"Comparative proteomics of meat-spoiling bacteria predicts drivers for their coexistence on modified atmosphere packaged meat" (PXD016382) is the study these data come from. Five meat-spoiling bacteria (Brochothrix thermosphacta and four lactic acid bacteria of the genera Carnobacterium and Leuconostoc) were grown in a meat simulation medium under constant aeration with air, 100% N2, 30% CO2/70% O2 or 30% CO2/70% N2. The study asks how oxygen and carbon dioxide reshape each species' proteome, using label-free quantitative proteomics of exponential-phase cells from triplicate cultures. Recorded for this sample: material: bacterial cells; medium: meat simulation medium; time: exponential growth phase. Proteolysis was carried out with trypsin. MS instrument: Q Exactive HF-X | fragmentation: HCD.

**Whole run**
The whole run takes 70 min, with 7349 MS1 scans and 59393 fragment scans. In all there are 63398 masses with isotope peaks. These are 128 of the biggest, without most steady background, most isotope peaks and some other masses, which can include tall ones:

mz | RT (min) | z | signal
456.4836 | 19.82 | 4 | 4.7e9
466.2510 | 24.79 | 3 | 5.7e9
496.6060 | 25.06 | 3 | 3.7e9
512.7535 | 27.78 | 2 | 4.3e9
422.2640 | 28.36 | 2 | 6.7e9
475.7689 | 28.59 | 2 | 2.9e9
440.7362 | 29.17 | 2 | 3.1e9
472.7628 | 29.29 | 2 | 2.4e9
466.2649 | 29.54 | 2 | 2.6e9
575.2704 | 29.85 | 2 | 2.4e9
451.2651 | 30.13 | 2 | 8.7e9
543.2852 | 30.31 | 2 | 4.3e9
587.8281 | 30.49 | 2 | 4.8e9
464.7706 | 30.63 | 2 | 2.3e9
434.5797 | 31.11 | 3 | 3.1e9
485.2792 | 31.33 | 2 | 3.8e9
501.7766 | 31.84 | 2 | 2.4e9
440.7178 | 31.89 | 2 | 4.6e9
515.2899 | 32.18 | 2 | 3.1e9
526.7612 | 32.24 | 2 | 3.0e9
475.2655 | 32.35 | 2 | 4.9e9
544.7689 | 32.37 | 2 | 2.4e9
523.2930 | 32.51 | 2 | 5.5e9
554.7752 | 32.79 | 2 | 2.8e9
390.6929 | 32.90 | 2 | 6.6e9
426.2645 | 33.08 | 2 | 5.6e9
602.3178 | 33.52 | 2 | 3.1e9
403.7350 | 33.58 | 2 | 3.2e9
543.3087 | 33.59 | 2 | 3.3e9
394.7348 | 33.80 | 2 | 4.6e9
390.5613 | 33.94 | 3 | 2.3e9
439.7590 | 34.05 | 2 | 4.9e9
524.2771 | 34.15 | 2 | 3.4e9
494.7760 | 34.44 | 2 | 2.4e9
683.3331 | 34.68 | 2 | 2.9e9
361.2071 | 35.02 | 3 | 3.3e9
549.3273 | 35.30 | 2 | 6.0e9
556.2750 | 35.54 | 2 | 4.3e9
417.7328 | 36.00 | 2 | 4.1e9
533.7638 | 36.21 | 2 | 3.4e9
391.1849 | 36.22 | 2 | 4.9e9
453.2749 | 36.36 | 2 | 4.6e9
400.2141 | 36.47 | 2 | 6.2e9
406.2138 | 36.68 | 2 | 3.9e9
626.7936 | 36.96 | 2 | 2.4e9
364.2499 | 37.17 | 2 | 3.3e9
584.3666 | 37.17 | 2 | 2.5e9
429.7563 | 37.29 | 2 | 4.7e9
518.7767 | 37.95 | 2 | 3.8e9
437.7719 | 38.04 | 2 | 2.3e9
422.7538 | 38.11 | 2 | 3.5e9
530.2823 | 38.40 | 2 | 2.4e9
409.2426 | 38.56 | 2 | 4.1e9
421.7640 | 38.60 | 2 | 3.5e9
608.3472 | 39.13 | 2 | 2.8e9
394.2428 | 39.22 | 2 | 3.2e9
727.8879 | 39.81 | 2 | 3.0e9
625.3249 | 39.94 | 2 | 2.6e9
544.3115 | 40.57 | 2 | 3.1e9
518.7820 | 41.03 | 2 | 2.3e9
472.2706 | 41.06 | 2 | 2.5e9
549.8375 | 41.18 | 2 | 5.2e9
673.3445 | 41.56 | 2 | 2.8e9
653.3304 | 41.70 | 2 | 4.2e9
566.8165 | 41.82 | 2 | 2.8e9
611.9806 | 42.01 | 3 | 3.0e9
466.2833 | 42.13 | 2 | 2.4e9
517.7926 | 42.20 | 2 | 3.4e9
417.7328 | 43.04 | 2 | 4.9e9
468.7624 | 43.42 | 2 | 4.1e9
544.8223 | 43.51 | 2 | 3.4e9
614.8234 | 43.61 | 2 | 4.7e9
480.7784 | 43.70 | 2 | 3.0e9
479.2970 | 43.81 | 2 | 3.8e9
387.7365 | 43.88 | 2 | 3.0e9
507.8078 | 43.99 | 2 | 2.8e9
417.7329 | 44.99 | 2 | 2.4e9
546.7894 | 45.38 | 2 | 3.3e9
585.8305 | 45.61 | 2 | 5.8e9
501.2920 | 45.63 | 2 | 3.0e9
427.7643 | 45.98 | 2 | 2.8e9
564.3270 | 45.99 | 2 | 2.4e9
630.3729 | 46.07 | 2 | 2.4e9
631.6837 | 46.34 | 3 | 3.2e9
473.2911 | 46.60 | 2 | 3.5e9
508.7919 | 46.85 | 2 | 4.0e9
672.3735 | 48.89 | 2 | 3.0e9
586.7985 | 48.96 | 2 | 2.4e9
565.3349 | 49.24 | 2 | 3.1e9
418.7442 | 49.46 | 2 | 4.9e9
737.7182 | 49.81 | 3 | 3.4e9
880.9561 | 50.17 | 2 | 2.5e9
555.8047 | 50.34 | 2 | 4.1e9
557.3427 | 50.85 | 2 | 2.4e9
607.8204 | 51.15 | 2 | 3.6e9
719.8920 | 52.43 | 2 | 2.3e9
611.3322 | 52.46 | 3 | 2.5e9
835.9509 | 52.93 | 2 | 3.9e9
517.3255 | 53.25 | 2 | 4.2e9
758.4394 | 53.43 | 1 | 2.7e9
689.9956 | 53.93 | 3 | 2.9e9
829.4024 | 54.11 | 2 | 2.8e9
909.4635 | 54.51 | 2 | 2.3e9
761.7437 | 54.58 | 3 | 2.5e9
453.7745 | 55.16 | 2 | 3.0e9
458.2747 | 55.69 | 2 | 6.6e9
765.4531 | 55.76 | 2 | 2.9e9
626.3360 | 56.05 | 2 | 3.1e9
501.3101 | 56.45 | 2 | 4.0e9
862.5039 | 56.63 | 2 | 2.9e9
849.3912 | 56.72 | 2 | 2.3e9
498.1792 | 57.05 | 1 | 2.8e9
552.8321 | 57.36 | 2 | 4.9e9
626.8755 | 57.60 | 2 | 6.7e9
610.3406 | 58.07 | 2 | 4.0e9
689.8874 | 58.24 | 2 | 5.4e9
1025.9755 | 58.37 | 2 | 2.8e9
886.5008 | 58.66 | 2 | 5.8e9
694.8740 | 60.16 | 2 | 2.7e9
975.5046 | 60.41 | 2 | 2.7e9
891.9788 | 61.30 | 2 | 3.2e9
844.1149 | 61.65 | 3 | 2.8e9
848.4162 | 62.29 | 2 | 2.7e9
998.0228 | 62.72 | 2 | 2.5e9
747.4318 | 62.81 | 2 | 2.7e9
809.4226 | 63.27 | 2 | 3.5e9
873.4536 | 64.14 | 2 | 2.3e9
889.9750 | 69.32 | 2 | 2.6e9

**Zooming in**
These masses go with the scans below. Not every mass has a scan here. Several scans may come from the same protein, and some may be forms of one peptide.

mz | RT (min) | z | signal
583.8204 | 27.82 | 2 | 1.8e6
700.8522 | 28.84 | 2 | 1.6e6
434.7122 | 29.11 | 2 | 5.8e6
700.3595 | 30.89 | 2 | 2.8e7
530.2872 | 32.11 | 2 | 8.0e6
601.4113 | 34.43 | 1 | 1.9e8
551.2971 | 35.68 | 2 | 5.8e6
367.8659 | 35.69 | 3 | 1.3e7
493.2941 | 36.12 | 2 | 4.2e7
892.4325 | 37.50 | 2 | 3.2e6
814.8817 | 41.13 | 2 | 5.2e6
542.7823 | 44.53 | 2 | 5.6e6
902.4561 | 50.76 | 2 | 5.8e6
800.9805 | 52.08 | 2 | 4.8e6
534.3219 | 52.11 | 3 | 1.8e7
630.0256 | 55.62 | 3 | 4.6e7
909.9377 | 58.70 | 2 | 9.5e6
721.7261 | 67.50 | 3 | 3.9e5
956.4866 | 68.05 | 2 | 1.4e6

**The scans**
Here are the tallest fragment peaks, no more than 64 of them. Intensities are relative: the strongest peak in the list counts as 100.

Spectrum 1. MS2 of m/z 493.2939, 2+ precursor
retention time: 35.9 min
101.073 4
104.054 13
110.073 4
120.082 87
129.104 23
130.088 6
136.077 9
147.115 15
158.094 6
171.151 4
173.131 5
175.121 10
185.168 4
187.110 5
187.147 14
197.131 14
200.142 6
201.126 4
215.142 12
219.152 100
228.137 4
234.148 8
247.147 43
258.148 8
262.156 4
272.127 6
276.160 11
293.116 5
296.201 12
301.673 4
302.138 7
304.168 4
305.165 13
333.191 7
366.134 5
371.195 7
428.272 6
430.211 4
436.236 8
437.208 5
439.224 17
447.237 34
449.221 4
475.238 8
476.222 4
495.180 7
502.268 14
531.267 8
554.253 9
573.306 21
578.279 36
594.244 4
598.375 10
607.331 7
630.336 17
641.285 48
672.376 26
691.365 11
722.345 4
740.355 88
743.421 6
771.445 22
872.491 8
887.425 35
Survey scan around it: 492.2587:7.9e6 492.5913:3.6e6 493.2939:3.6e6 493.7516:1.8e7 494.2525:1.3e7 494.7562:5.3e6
Assigned peaks: 175.12 [y1 +R], 502.27 [y4 +PET], 573.31 [y5 +A], 672.38 [y6 +V], 771.45 [y7 +V], 872.49 [y8 +T], 215.14 [b2 +IT], 158.09 [y1-NH3], 197.13 [b2-H2O], 296.20 [b3-H2O], 187.15 [a2]
Sequence: ITVVAPETR
Probability: 99%
From: Small membrane protein (C122C_0346, A0A9Q3SUK8)
Another precursor seems to contribute: VFVSDYEK, 2+, precursor 493.75. Ions: 147.12 [y1], 247.15 [b2], 276.16 [y2], 439.22 [y3], 554.25 [y4], 641.29 [y5], 740.36 [y6], 887.43 [y7]

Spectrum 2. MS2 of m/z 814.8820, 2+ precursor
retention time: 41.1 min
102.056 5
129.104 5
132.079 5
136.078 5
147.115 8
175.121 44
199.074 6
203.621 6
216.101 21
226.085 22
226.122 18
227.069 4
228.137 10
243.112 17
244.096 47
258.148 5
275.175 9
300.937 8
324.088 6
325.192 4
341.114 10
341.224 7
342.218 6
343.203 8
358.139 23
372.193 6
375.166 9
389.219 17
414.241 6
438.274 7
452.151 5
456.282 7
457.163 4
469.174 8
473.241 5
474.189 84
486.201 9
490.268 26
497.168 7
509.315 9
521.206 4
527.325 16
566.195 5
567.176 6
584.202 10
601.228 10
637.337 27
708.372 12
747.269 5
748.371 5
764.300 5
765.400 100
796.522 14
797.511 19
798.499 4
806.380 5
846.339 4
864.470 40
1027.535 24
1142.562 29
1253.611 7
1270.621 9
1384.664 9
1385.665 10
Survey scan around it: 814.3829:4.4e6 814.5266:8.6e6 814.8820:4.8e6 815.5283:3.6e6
Assigned peaks: 147.12 [y1 +K], 275.18 [y2 +Q], 389.22 [y3 +N], 490.27 [y4 +T], 637.34 [y5 +F], 708.37 [y6 +A], 765.40 [y7 +G], 864.47 [y8 +V], 1027.54 [y9 +Y], 1142.56 [y10 +D], 1270.62 [y11 +Q], 1384.66 [y12 +N], 244.10 [b2 +NE], 358.14 [b3 +N], 486.20 [b4 +Q], 601.23 [b5 +D], 764.30 [b6 +Y], 129.10 [y1-H2O], 258.15 [y2-NH3], 372.19 [y3-NH3], 473.24 [y4-NH3], 748.37 [y7-NH3], 226.09 [b2-H2O], 227.07 [b2-NH3], 341.11 [b3-NH3], 469.17 [b4-NH3], 584.20 [b5-NH3], 747.27 [b6-NH3], 846.34 [b7-NH3], 216.10 [a2], 228.14 [int. VGA], 243.11 [int. NQ], 521.21 [int. NQDY], 102.06 [immonium E], 136.08 [immonium Y], 1385.67 [y12 iso1]
Sequence: NENQDYVGAFTNQK selected as M+1
Probability: 99%
From: Protein serine/threonine phosphatase PrpC, regulation of stationary phase (C122C_1910, A0A9Q3SZ11)

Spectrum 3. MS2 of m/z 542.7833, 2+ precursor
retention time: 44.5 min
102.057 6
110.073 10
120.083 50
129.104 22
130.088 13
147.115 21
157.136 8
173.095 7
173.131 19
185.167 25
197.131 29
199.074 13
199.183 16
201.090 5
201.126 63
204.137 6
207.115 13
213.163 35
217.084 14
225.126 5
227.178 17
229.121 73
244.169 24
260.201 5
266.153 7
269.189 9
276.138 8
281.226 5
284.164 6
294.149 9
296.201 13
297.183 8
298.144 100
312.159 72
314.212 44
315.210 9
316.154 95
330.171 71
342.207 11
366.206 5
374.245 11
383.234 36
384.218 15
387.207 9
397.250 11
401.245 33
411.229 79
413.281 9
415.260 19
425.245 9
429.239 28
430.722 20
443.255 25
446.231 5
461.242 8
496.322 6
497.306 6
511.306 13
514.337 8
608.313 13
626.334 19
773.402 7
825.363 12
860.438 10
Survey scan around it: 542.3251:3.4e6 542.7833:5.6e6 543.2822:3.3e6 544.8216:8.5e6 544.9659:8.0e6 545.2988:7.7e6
Assigned peaks: 147.12 [y1 +K], 260.20 [y2 +L], 374.25 [y3 +N], 511.31 [y4 +H], 626.33 [y5 +D], 773.40 [y6 +F], 387.21 [y6(2+)], 860.44 [y7 +S], 430.72 [y7(2+)], 225.13 [b2 +[Gln->pyro-Glu]-QI], 312.16 [b3 +S], 825.36 [b7], 129.10 [y1-H2O], 130.09 [y1-NH3], 207.12 [b2-H2O], 294.15 [b3-H2O], 197.13 [a2], 284.16 [a3], 110.07 [immonium H], 120.08 [immonium F]
Sequence: [Gln->pyro-Glu]-QISFDHNLK
Probability: 99%
From: Protein serine/threonine phosphatase PrpC, regulation of stationary phase (C122C_1910, A0A9Q3SZ11)

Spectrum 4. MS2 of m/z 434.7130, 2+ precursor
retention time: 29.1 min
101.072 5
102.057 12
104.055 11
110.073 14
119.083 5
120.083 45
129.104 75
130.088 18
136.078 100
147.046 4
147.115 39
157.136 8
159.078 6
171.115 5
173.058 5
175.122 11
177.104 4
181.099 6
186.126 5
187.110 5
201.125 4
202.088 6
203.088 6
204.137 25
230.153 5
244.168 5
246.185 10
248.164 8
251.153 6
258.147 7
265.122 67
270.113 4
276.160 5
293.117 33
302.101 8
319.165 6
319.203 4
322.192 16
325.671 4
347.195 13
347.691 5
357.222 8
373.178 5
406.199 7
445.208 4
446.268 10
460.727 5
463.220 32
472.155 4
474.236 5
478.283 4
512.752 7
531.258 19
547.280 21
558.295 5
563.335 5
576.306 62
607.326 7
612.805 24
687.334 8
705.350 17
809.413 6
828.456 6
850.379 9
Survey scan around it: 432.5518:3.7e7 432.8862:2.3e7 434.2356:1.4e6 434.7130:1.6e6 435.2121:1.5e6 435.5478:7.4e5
Assigned peaks: 147.12 [y1 +K], 204.14 [y2 +G], 319.17 [y3 +D], 576.31 [y6 +LGS], 705.35 [y7 +E], 293.12 [b2 +YE], 406.20 [b3 +L], 463.22 [b4 +G], 129.10 [y1-H2O], 130.09 [y1-NH3], 186.13 [y2-H2O], 187.11 [y2-NH3], 558.30 [y6-H2O], 687.33 [y7-H2O], 265.12 [a2], 171.12 [int. LG], 173.06 [int. DG], 258.15 [int. LGS], 373.18 [int. LGSD], 102.06 [immonium E], 136.08 [immonium Y]
Sequence: YELGSDGK
Probability: 99%
From: Small membrane protein (C122C_0346, A0A9Q3SUK8)

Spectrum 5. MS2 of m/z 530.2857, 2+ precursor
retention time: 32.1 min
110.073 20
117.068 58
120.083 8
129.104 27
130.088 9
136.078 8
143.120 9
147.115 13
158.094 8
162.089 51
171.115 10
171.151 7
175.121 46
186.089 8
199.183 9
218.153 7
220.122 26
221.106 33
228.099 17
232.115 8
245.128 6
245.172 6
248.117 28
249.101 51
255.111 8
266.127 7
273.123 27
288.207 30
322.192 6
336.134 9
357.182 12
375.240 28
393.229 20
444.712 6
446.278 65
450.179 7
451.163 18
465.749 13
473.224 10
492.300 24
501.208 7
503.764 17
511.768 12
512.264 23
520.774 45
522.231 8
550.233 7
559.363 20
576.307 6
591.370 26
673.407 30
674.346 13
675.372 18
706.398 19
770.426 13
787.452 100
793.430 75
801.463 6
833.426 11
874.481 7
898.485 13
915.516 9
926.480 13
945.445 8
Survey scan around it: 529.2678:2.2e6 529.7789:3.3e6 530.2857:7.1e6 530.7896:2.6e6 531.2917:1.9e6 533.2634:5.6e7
Assigned peaks: none made
Sequence: unassigned

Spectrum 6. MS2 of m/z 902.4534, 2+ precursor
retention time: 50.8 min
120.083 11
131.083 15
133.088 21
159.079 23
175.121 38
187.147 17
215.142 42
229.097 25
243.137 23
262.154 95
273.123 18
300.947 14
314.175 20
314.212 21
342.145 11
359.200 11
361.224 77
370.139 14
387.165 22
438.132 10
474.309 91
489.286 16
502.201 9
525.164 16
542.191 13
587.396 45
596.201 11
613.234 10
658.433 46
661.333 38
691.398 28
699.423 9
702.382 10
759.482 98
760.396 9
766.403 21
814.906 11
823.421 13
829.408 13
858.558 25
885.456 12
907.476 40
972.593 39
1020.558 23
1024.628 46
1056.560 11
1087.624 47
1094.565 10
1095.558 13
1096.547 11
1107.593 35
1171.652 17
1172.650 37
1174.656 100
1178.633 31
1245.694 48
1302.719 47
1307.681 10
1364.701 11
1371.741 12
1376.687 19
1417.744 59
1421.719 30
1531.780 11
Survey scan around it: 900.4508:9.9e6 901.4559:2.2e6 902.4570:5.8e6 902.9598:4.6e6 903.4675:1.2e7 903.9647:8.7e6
Assigned peaks: 175.12 [y1 +R], 262.15 [y2 +S], 361.22 [y3 +V], 474.31 [y4 +L], 587.40 [y5 +L], 658.43 [y6 +A], 759.48 [y7 +T], 858.56 [y8 +V], 972.59 [y9 +N], 1087.62 [y10 +D], 1174.66 [y11 +S], 1245.69 [y12 +A], 1302.72 [y13 +G], 1417.74 [y14 +N[Deamidated]], 1531.78 [y15 +N], 766.40 [y15(2+)], 823.42 [y16(2+) +N], 159.08 [b2 +SA], 273.12 [b3 +N], 387.17 [b4 +N], 814.91 [y16-NH3(2+)], 370.14 [b4-NH3], 542.19 [b6-NH3], 613.23 [b7-NH3], 131.08 [a2], 229.10 [int. NN]
Sequence: SANNN[Deamidated]GASDNVTALLVSR
Probability: 99%
From: Protein serine/threonine phosphatase PrpC, regulation of stationary phase (C122C_1910, A0A9Q3SZ11)

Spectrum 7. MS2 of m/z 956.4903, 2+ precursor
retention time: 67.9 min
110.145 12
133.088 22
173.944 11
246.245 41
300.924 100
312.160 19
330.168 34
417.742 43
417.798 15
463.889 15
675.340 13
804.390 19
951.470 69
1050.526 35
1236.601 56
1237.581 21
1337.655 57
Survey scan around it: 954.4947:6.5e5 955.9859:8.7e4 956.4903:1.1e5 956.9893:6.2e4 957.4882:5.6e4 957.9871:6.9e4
Assigned peaks: 804.39 [y7], 1050.53 [y9 +VF], 1337.66 [y11 +TW], 330.17 [b3 +ISE], 675.34 [b6 +LMT], 1236.60 [b10], 312.16 [b3-H2O]
Sequence: ISELMTWVFEQVESGR selected as M+1
Probability: 90%
From: Mini-ribonuclease 3 (mrnC, A0ABM9V9T3)

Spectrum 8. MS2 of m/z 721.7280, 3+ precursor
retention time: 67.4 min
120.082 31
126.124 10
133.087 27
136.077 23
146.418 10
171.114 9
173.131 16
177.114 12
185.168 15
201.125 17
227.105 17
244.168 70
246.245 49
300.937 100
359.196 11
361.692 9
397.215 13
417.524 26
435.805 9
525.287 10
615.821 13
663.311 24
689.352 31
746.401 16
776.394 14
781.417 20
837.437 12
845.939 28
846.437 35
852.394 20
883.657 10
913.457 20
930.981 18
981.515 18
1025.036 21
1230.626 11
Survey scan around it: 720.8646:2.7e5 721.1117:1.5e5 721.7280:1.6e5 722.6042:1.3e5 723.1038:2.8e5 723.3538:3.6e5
Assigned peaks: 663.31 [y6], 776.39 [y7 +L], 913.46 [y8 +H], 1230.63 [y11 +GFL], 615.82 [y11(2+)], 689.35 [y12(2+) +F], 781.42 [y14(2+) +AL], 845.94 [y15(2+) +E], 981.52 [y18(2+) +TGI], 1025.04 [y19(2+) +S], 201.13 [b2 +IS], 359.20 [b4 +TG], 173.13 [a2], 120.08 [immonium F], 846.44 [y15(2+) iso1]
Sequence: ISTGIEALFGFLHLSGQSER selected as M+1
Probability: 99%
From: Mini-ribonuclease 3 (mrnC, A0ABM9V9T3)

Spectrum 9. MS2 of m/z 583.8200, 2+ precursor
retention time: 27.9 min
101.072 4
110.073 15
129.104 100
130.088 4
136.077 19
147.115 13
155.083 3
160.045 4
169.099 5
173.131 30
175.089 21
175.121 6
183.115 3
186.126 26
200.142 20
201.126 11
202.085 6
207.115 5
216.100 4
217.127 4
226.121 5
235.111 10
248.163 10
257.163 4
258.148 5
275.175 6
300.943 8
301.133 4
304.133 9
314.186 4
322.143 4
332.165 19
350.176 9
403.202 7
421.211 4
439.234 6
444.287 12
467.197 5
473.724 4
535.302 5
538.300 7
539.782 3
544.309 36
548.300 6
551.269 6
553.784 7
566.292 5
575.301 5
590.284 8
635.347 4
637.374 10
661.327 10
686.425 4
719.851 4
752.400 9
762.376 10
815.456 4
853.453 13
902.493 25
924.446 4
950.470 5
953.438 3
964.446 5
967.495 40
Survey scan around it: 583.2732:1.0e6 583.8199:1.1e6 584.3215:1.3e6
Assigned peaks: 175.12 [y1 +R], 439.23 [y3 +TY], 538.30 [y4 +V], 637.37 [y5 +V], 752.40 [y6 +D], 853.45 [y7 +T], 967.50 [y8 +N], 548.30 [y9(2+) +K], 200.14 [b2 +AK], 314.19 [b3 +N], 950.47 [y8-NH3], 539.78 [y9-NH3(2+)], 183.12 [b2-NH3], 575.30 [precursor-NH3(2+)], 136.08 [immonium Y]
Sequence: AKNTDVVTYR
Probability: 99%
From: Mini-ribonuclease 3 (mrnC, A0ABM9V9T3)

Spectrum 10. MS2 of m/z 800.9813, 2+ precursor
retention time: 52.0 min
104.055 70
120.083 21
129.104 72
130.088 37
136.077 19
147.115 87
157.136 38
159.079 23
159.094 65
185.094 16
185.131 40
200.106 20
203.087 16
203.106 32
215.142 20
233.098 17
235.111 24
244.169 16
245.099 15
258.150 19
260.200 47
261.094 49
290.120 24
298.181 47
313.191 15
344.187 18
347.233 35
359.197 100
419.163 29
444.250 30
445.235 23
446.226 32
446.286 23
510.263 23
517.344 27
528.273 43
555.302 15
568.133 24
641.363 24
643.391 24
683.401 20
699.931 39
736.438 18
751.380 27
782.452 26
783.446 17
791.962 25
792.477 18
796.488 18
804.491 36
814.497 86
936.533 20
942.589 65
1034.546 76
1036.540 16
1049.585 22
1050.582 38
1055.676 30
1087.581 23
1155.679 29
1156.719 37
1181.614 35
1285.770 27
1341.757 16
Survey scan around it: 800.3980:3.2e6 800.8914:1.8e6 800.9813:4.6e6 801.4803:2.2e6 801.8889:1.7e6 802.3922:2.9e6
Assigned peaks: 147.12 [y1 +K], 260.20 [y2 +I], 446.29 [y3 +W], 814.50 [y7], 942.59 [y8 +K], 1055.68 [y9 +I], 1156.72 [y10 +T], 1285.77 [y11 +E], 643.39 [y11(2+)], 699.93 [y12(2+) +I], 203.11 [b2 +TT], 445.24 [b4 +IE], 1155.68 [b11], 1341.76 [b12 +W], 129.10 [y1-H2O], 130.09 [y1-NH3], 796.49 [y7-H2O], 185.09 [b2-H2O], 298.18 [b3-H2O], 528.27 [b5-H2O], 641.36 [b6-H2O], 313.19 [int. KPS], 344.19 [int. TIE], 555.30 [int. PSIAW], 159.09 [immonium W]
Sequence: TTIETIKPSIAWIK
Probability: 99%
From: Protein serine/threonine phosphatase PrpC, regulation of stationary phase (C122C_1910, A0A9Q3SZ11)
Another precursor seems to contribute: SAMEMNMSTVAVTVK, 2+, precursor 799.89. Ions: 159.08 [b2], 290.12 [b3], 347.23 [y3], 419.16 [b4], 517.34 [y5], 804.49 [y8], 1049.59 [y10]

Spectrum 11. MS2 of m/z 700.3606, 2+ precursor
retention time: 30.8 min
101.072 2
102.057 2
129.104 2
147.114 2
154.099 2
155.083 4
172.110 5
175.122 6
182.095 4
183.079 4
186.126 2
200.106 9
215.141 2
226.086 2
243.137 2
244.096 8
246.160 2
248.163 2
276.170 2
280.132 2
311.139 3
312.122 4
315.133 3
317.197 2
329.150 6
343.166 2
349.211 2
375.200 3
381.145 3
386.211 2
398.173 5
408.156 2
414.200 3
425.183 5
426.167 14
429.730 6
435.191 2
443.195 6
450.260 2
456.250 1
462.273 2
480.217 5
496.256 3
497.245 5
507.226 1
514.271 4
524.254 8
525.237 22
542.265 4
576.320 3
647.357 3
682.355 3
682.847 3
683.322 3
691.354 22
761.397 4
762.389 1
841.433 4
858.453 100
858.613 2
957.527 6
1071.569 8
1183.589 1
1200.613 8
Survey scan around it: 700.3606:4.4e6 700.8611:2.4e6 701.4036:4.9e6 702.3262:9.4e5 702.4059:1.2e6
Assigned peaks: 175.12 [y1 +R], 276.17 [y2 +T], 462.27 [y4 +SV], 576.32 [y5 +N], 647.36 [y6 +A], 761.40 [y7 +N], 858.45 [y8 +P], 429.73 [y8(2+)], 957.53 [y9 +V], 1071.57 [y10 +N], 1200.61 [y11 +E], 200.11 [b2 +QA], 329.15 [b3 +E], 443.20 [b4 +N], 542.27 [b5 +V], 841.43 [y8-NH3], 1183.59 [y11-NH3], 182.10 [b2-H2O], 183.08 [b2-NH3], 311.14 [b3-H2O], 312.12 [b3-NH3], 425.18 [b4-H2O], 426.17 [b4-NH3], 524.25 [b5-H2O], 525.24 [b5-NH3], 101.07 [a1], 172.11 [a2], 514.27 [a5], 691.35 [precursor-H2O(2+)], 226.09 [int. EN-H2O], 244.10 [int. EN], 315.13 [int. AEN], 343.17 [int. ENV], 102.06 [immonium E]
Sequence: QAENVPNANSVTR
Probability: 99%
From: Protein serine/threonine phosphatase PrpC, regulation of stationary phase (C122C_1910, A0A9Q3SZ11)

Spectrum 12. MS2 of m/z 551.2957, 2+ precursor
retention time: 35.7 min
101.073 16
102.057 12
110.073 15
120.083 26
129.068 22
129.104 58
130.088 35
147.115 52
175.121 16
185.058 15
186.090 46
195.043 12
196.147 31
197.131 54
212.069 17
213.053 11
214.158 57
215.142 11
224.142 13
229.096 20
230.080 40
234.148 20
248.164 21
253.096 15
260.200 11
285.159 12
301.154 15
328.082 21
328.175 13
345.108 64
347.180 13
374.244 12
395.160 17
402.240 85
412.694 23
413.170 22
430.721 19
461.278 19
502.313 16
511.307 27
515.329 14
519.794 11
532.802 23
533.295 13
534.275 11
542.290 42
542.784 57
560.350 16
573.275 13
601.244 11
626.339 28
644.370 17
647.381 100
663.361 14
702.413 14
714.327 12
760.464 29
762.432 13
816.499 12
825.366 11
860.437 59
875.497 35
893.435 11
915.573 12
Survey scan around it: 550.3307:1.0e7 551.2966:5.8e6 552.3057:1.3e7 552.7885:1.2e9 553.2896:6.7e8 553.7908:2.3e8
Against scan 3, the neutral mass is about 17.02 Da heavier. The peaks in common include that scan's y1, y2, y3, y4, y5, y7 and y7(2+).
Assigned peaks: 147.12 [y1 +K], 260.20 [y2 +L], 374.24 [y3 +N], 511.31 [y4 +H], 626.34 [y5 +D], 860.44 [y7 +SF], 430.72 [y7(2+)], 129.10 [y1-H2O], 130.09 [y1-NH3], 224.14 [b2-H2O], 573.28 [b5-H2O], 825.37 [b7-NH3], 412.69 [b7-H2O(2+)], 101.07 [a1], 214.16 [a2], 542.29 [precursor-H2O(2+)], 542.78 [precursor-NH3(2+)], 110.07 [immonium H], 120.08 [immonium F]
Sequence: QISFDHNLK
Probability: 99%
From: Protein serine/threonine phosphatase PrpC, regulation of stationary phase (C122C_1910, A0A9Q3SZ11)

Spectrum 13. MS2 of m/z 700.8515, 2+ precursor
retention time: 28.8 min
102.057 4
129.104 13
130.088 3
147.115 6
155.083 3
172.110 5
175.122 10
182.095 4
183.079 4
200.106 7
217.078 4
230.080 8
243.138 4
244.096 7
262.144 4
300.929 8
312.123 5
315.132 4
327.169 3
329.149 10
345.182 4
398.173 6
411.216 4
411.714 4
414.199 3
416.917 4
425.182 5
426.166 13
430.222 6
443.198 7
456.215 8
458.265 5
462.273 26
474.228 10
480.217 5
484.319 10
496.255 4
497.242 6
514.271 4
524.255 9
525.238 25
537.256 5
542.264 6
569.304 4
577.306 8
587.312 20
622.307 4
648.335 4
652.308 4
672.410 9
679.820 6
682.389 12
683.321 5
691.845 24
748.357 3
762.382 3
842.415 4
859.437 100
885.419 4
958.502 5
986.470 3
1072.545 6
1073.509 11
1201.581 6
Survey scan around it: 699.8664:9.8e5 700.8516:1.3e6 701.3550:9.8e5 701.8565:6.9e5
Against scan 11, this peptide measures about 0.98 Da heavier. Recurring here: scan 11's b2, b3, b4, b5, y1 and y4. Shifted by that mass, divided by the ion's charge: scan 11's y5 to 577.31, y6 to 648.34, y7 to 762.38, y8 to 859.44, y8(2+) to 430.22.
Assigned peaks: 175.12 [y1 +R], 462.27 [y4 +SVT], 577.31 [y5 +N[Deamidated]], 648.34 [y6 +A], 762.38 [y7 +N], 859.44 [y8 +P], 430.22 [y8(2+)], 958.50 [y9 +V], 1072.55 [y10 +N], 1201.58 [y11 +E], 200.11 [b2 +QA], 329.15 [b3 +E], 443.20 [b4 +N], 542.26 [b5 +V], 842.42 [y8-NH3], 182.10 [b2-H2O], 183.08 [b2-NH3], 312.12 [b3-NH3], 425.18 [b4-H2O], 426.17 [b4-NH3], 524.26 [b5-H2O], 525.24 [b5-NH3], 172.11 [a2], 514.27 [a5], 691.85 [precursor-H2O(2+)], 244.10 [int. EN], 315.13 [int. AEN], 398.17 [int. PNAN[Deamidated]], 102.06 [immonium E]
Sequence: QAENVPNAN[Deamidated]SVTR
Probability: 99%
From: Protein serine/threonine phosphatase PrpC, regulation of stationary phase (C122C_1910, A0A9Q3SZ11)

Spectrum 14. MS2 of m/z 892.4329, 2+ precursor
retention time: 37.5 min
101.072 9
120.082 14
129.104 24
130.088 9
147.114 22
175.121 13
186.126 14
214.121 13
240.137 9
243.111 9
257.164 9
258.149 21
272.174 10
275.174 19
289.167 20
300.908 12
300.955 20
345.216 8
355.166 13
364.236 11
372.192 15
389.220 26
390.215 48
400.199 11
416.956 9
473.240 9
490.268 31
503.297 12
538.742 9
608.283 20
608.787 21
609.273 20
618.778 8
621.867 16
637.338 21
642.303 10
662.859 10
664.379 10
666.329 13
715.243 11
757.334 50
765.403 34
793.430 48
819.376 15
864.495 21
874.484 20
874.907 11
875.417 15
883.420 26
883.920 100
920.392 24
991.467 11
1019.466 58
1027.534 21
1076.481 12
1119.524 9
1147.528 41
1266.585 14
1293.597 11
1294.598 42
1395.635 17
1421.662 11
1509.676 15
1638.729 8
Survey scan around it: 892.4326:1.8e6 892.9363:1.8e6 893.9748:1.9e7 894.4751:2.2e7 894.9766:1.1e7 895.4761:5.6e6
Assigned peaks: 147.11 [y1 +K], 275.17 [y2 +Q], 389.22 [y3 +N], 490.27 [y4 +T], 637.34 [y5 +F], 765.40 [y7 +GA], 1027.53 [y9 +YV], 400.20 [b3 +RNE], 642.30 [b5 +NQ], 757.33 [b6 +D], 920.39 [b7 +Y], 1019.47 [b8 +V], 1076.48 [b9 +G], 538.74 [b9(2+)], 1147.53 [b10 +A], 1294.60 [b11 +F], 1395.64 [b12 +T], 1509.68 [b13 +N], 819.38 [b14(2+) +Q], 129.10 [y1-H2O], 130.09 [y1-NH3], 257.16 [y2-H2O], 258.15 [y2-NH3], 372.19 [y3-NH3], 473.24 [y4-NH3], 991.47 [a8], 1119.52 [a10], 883.42 [precursor-H2O(2+)], 883.92 [precursor-NH3(2+)], 243.11 [int. NQ], 101.07 [immonium Q], 120.08 [immonium F]
Sequence: RNENQDYVGAFTNQK
Probability: 99%
From: Protein serine/threonine phosphatase PrpC, regulation of stationary phase (C122C_1910, A0A9Q3SZ11)

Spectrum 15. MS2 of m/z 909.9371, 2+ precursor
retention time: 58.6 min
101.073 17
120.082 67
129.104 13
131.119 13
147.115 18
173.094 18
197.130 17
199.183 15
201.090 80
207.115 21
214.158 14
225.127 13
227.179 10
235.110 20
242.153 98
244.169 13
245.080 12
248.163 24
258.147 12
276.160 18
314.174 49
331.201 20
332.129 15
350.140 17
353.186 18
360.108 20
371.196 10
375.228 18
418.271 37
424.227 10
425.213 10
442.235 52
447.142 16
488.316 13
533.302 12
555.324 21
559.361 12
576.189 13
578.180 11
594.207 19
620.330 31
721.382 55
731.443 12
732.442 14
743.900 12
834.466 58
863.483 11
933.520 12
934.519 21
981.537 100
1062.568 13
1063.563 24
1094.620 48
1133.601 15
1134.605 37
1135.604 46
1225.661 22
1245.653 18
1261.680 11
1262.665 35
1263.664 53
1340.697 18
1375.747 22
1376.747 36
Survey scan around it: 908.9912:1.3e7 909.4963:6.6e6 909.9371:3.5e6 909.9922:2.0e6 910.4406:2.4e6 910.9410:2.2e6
Assigned peaks: 147.12 [y1 +K], 248.16 [y2 +T], 418.27 [y4 +GI], 533.30 [y5 +D], 620.33 [y6 +S], 721.38 [y7 +T], 834.47 [y8 +L], 981.54 [y9 +F], 1094.62 [y10 +L], 1225.66 [y11 +M], 1340.70 [y12 +D], 235.11 [b2 +FS], 350.14 [b3 +D], 594.21 [b5 +ED], 129.10 [y1-H2O], 332.13 [b3-H2O], 207.12 [a2], 360.11 [int. DED], 447.14 [int. SDED], 120.08 [immonium F]
Sequence: FSDEDMLFLTSDGITK
Probability: 99%
From: Protein serine/threonine phosphatase PrpC, regulation of stationary phase (C122C_1910, A0A9Q3SZ11)
Another precursor seems to contribute: AELQIQAEAMTAALVEK, 2+, precursor 908.49. Ions: 201.09 [b2], 276.16 [y2], 314.17 [b3], 375.23 [y3], 442.24 [b4], 488.32 [y4], 555.32 [b5], 731.44 [y7], 933.52 [y9], 1062.57 [y10], 1133.60 [y11]

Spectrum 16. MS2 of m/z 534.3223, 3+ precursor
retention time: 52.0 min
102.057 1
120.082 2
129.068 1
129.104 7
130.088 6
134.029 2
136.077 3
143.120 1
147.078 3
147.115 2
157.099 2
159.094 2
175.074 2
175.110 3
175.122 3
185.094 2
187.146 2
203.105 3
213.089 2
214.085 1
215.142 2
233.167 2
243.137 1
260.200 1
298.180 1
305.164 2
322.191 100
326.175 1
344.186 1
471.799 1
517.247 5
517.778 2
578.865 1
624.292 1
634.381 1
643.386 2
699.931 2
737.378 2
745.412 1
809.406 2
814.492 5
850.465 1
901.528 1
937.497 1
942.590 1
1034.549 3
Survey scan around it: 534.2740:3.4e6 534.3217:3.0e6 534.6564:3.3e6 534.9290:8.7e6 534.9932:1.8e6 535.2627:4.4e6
The same neutral mass as scan 10, at another charge and at about the same time. Recurring here: that scan's b2, y1, y2, y7, y8, y11(2+) and y12(2+).
Assigned peaks: 147.12 [y1 +K], 260.20 [y2 +I], 814.49 [y7], 942.59 [y8 +K], 471.80 [y8(2+)], 578.87 [y10(2+) +TI], 643.39 [y11(2+) +E], 699.93 [y12(2+) +I], 203.11 [b2 +TT], 129.10 [y1-H2O], 130.09 [y1-NH3], 634.38 [y11-H2O(2+)], 185.09 [b2-H2O], 298.18 [b3-H2O], 175.11 [a2], 102.06 [immonium E], 159.09 [immonium W]
Sequence: TTIETIKPSIAWIK
Probability: 99%
From: Protein serine/threonine phosphatase PrpC, regulation of stationary phase (C122C_1910, A0A9Q3SZ11)

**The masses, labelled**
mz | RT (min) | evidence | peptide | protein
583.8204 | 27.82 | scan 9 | AKNTDVVTYR | mrnC
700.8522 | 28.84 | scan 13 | QAENVPNAN[Deamidated]SVTR | Protein serine/threonine phosphatase PrpC, regulation of stationary phase (A0A9Q3SZ11)
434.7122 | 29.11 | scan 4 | YELGSDGK | Small membrane protein (A0A9Q3SUK8)
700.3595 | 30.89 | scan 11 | QAENVPNANSVTR | Protein serine/threonine phosphatase PrpC, regulation of stationary phase (A0A9Q3SZ11)
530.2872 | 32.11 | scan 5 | unknown | -
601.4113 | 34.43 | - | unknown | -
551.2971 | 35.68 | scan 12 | QISFDHNLK | Protein serine/threonine phosphatase PrpC, regulation of stationary phase (A0A9Q3SZ11)
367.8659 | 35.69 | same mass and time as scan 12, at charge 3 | QISFDHNLK | Protein serine/threonine phosphatase PrpC, regulation of stationary phase (A0A9Q3SZ11)
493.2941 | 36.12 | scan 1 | ITVVAPETR | Small membrane protein (A0A9Q3SUK8)
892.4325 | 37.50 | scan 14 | RNENQDYVGAFTNQK | Protein serine/threonine phosphatase PrpC, regulation of stationary phase (A0A9Q3SZ11)
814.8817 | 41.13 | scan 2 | NENQDYVGAFTNQK selected as M+1 | Protein serine/threonine phosphatase PrpC, regulation of stationary phase (A0A9Q3SZ11)
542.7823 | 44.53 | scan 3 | [Gln->pyro-Glu]-QISFDHNLK | Protein serine/threonine phosphatase PrpC, regulation of stationary phase (A0A9Q3SZ11)
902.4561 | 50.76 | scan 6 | SANNN[Deamidated]GASDNVTALLVSR | Protein serine/threonine phosphatase PrpC, regulation of stationary phase (A0A9Q3SZ11)
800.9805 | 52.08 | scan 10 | TTIETIKPSIAWIK | Protein serine/threonine phosphatase PrpC, regulation of stationary phase (A0A9Q3SZ11)
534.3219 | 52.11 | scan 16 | TTIETIKPSIAWIK | Protein serine/threonine phosphatase PrpC, regulation of stationary phase (A0A9Q3SZ11)
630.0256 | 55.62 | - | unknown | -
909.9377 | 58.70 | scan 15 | FSDEDMLFLTSDGITK | Protein serine/threonine phosphatase PrpC, regulation of stationary phase (A0A9Q3SZ11)
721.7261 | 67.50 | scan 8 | ISTGIEALFGFLHLSGQSER selected as M+1 | mrnC
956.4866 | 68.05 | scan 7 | ISELMTWVFEQVESGR selected as M+1 | mrnC

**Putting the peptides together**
- Scans 1 and 4: 2 peptides of Small membrane protein (C122C_0346, A0A9Q3SUK8). These scans cover residues 36-44 and 55-62 of its 98 residues.
- Scans 2, 3, 6, 10, 11, 12, 13, 14, 15 and 16: 7 peptides of Protein serine/threonine phosphatase PrpC, regulation of stationary phase (C122C_1910, A0A9Q3SZ11). These scans cover residues 13-27, 62-75, 132-140, 153-165, 182-197 and 224-241 of its 248 residues.
- Scans 7, 8 and 9: 3 peptides of Mini-ribonuclease 3 (mrnC, A0ABM9V9T3). These scans cover residues 96-141 of its 144 residues.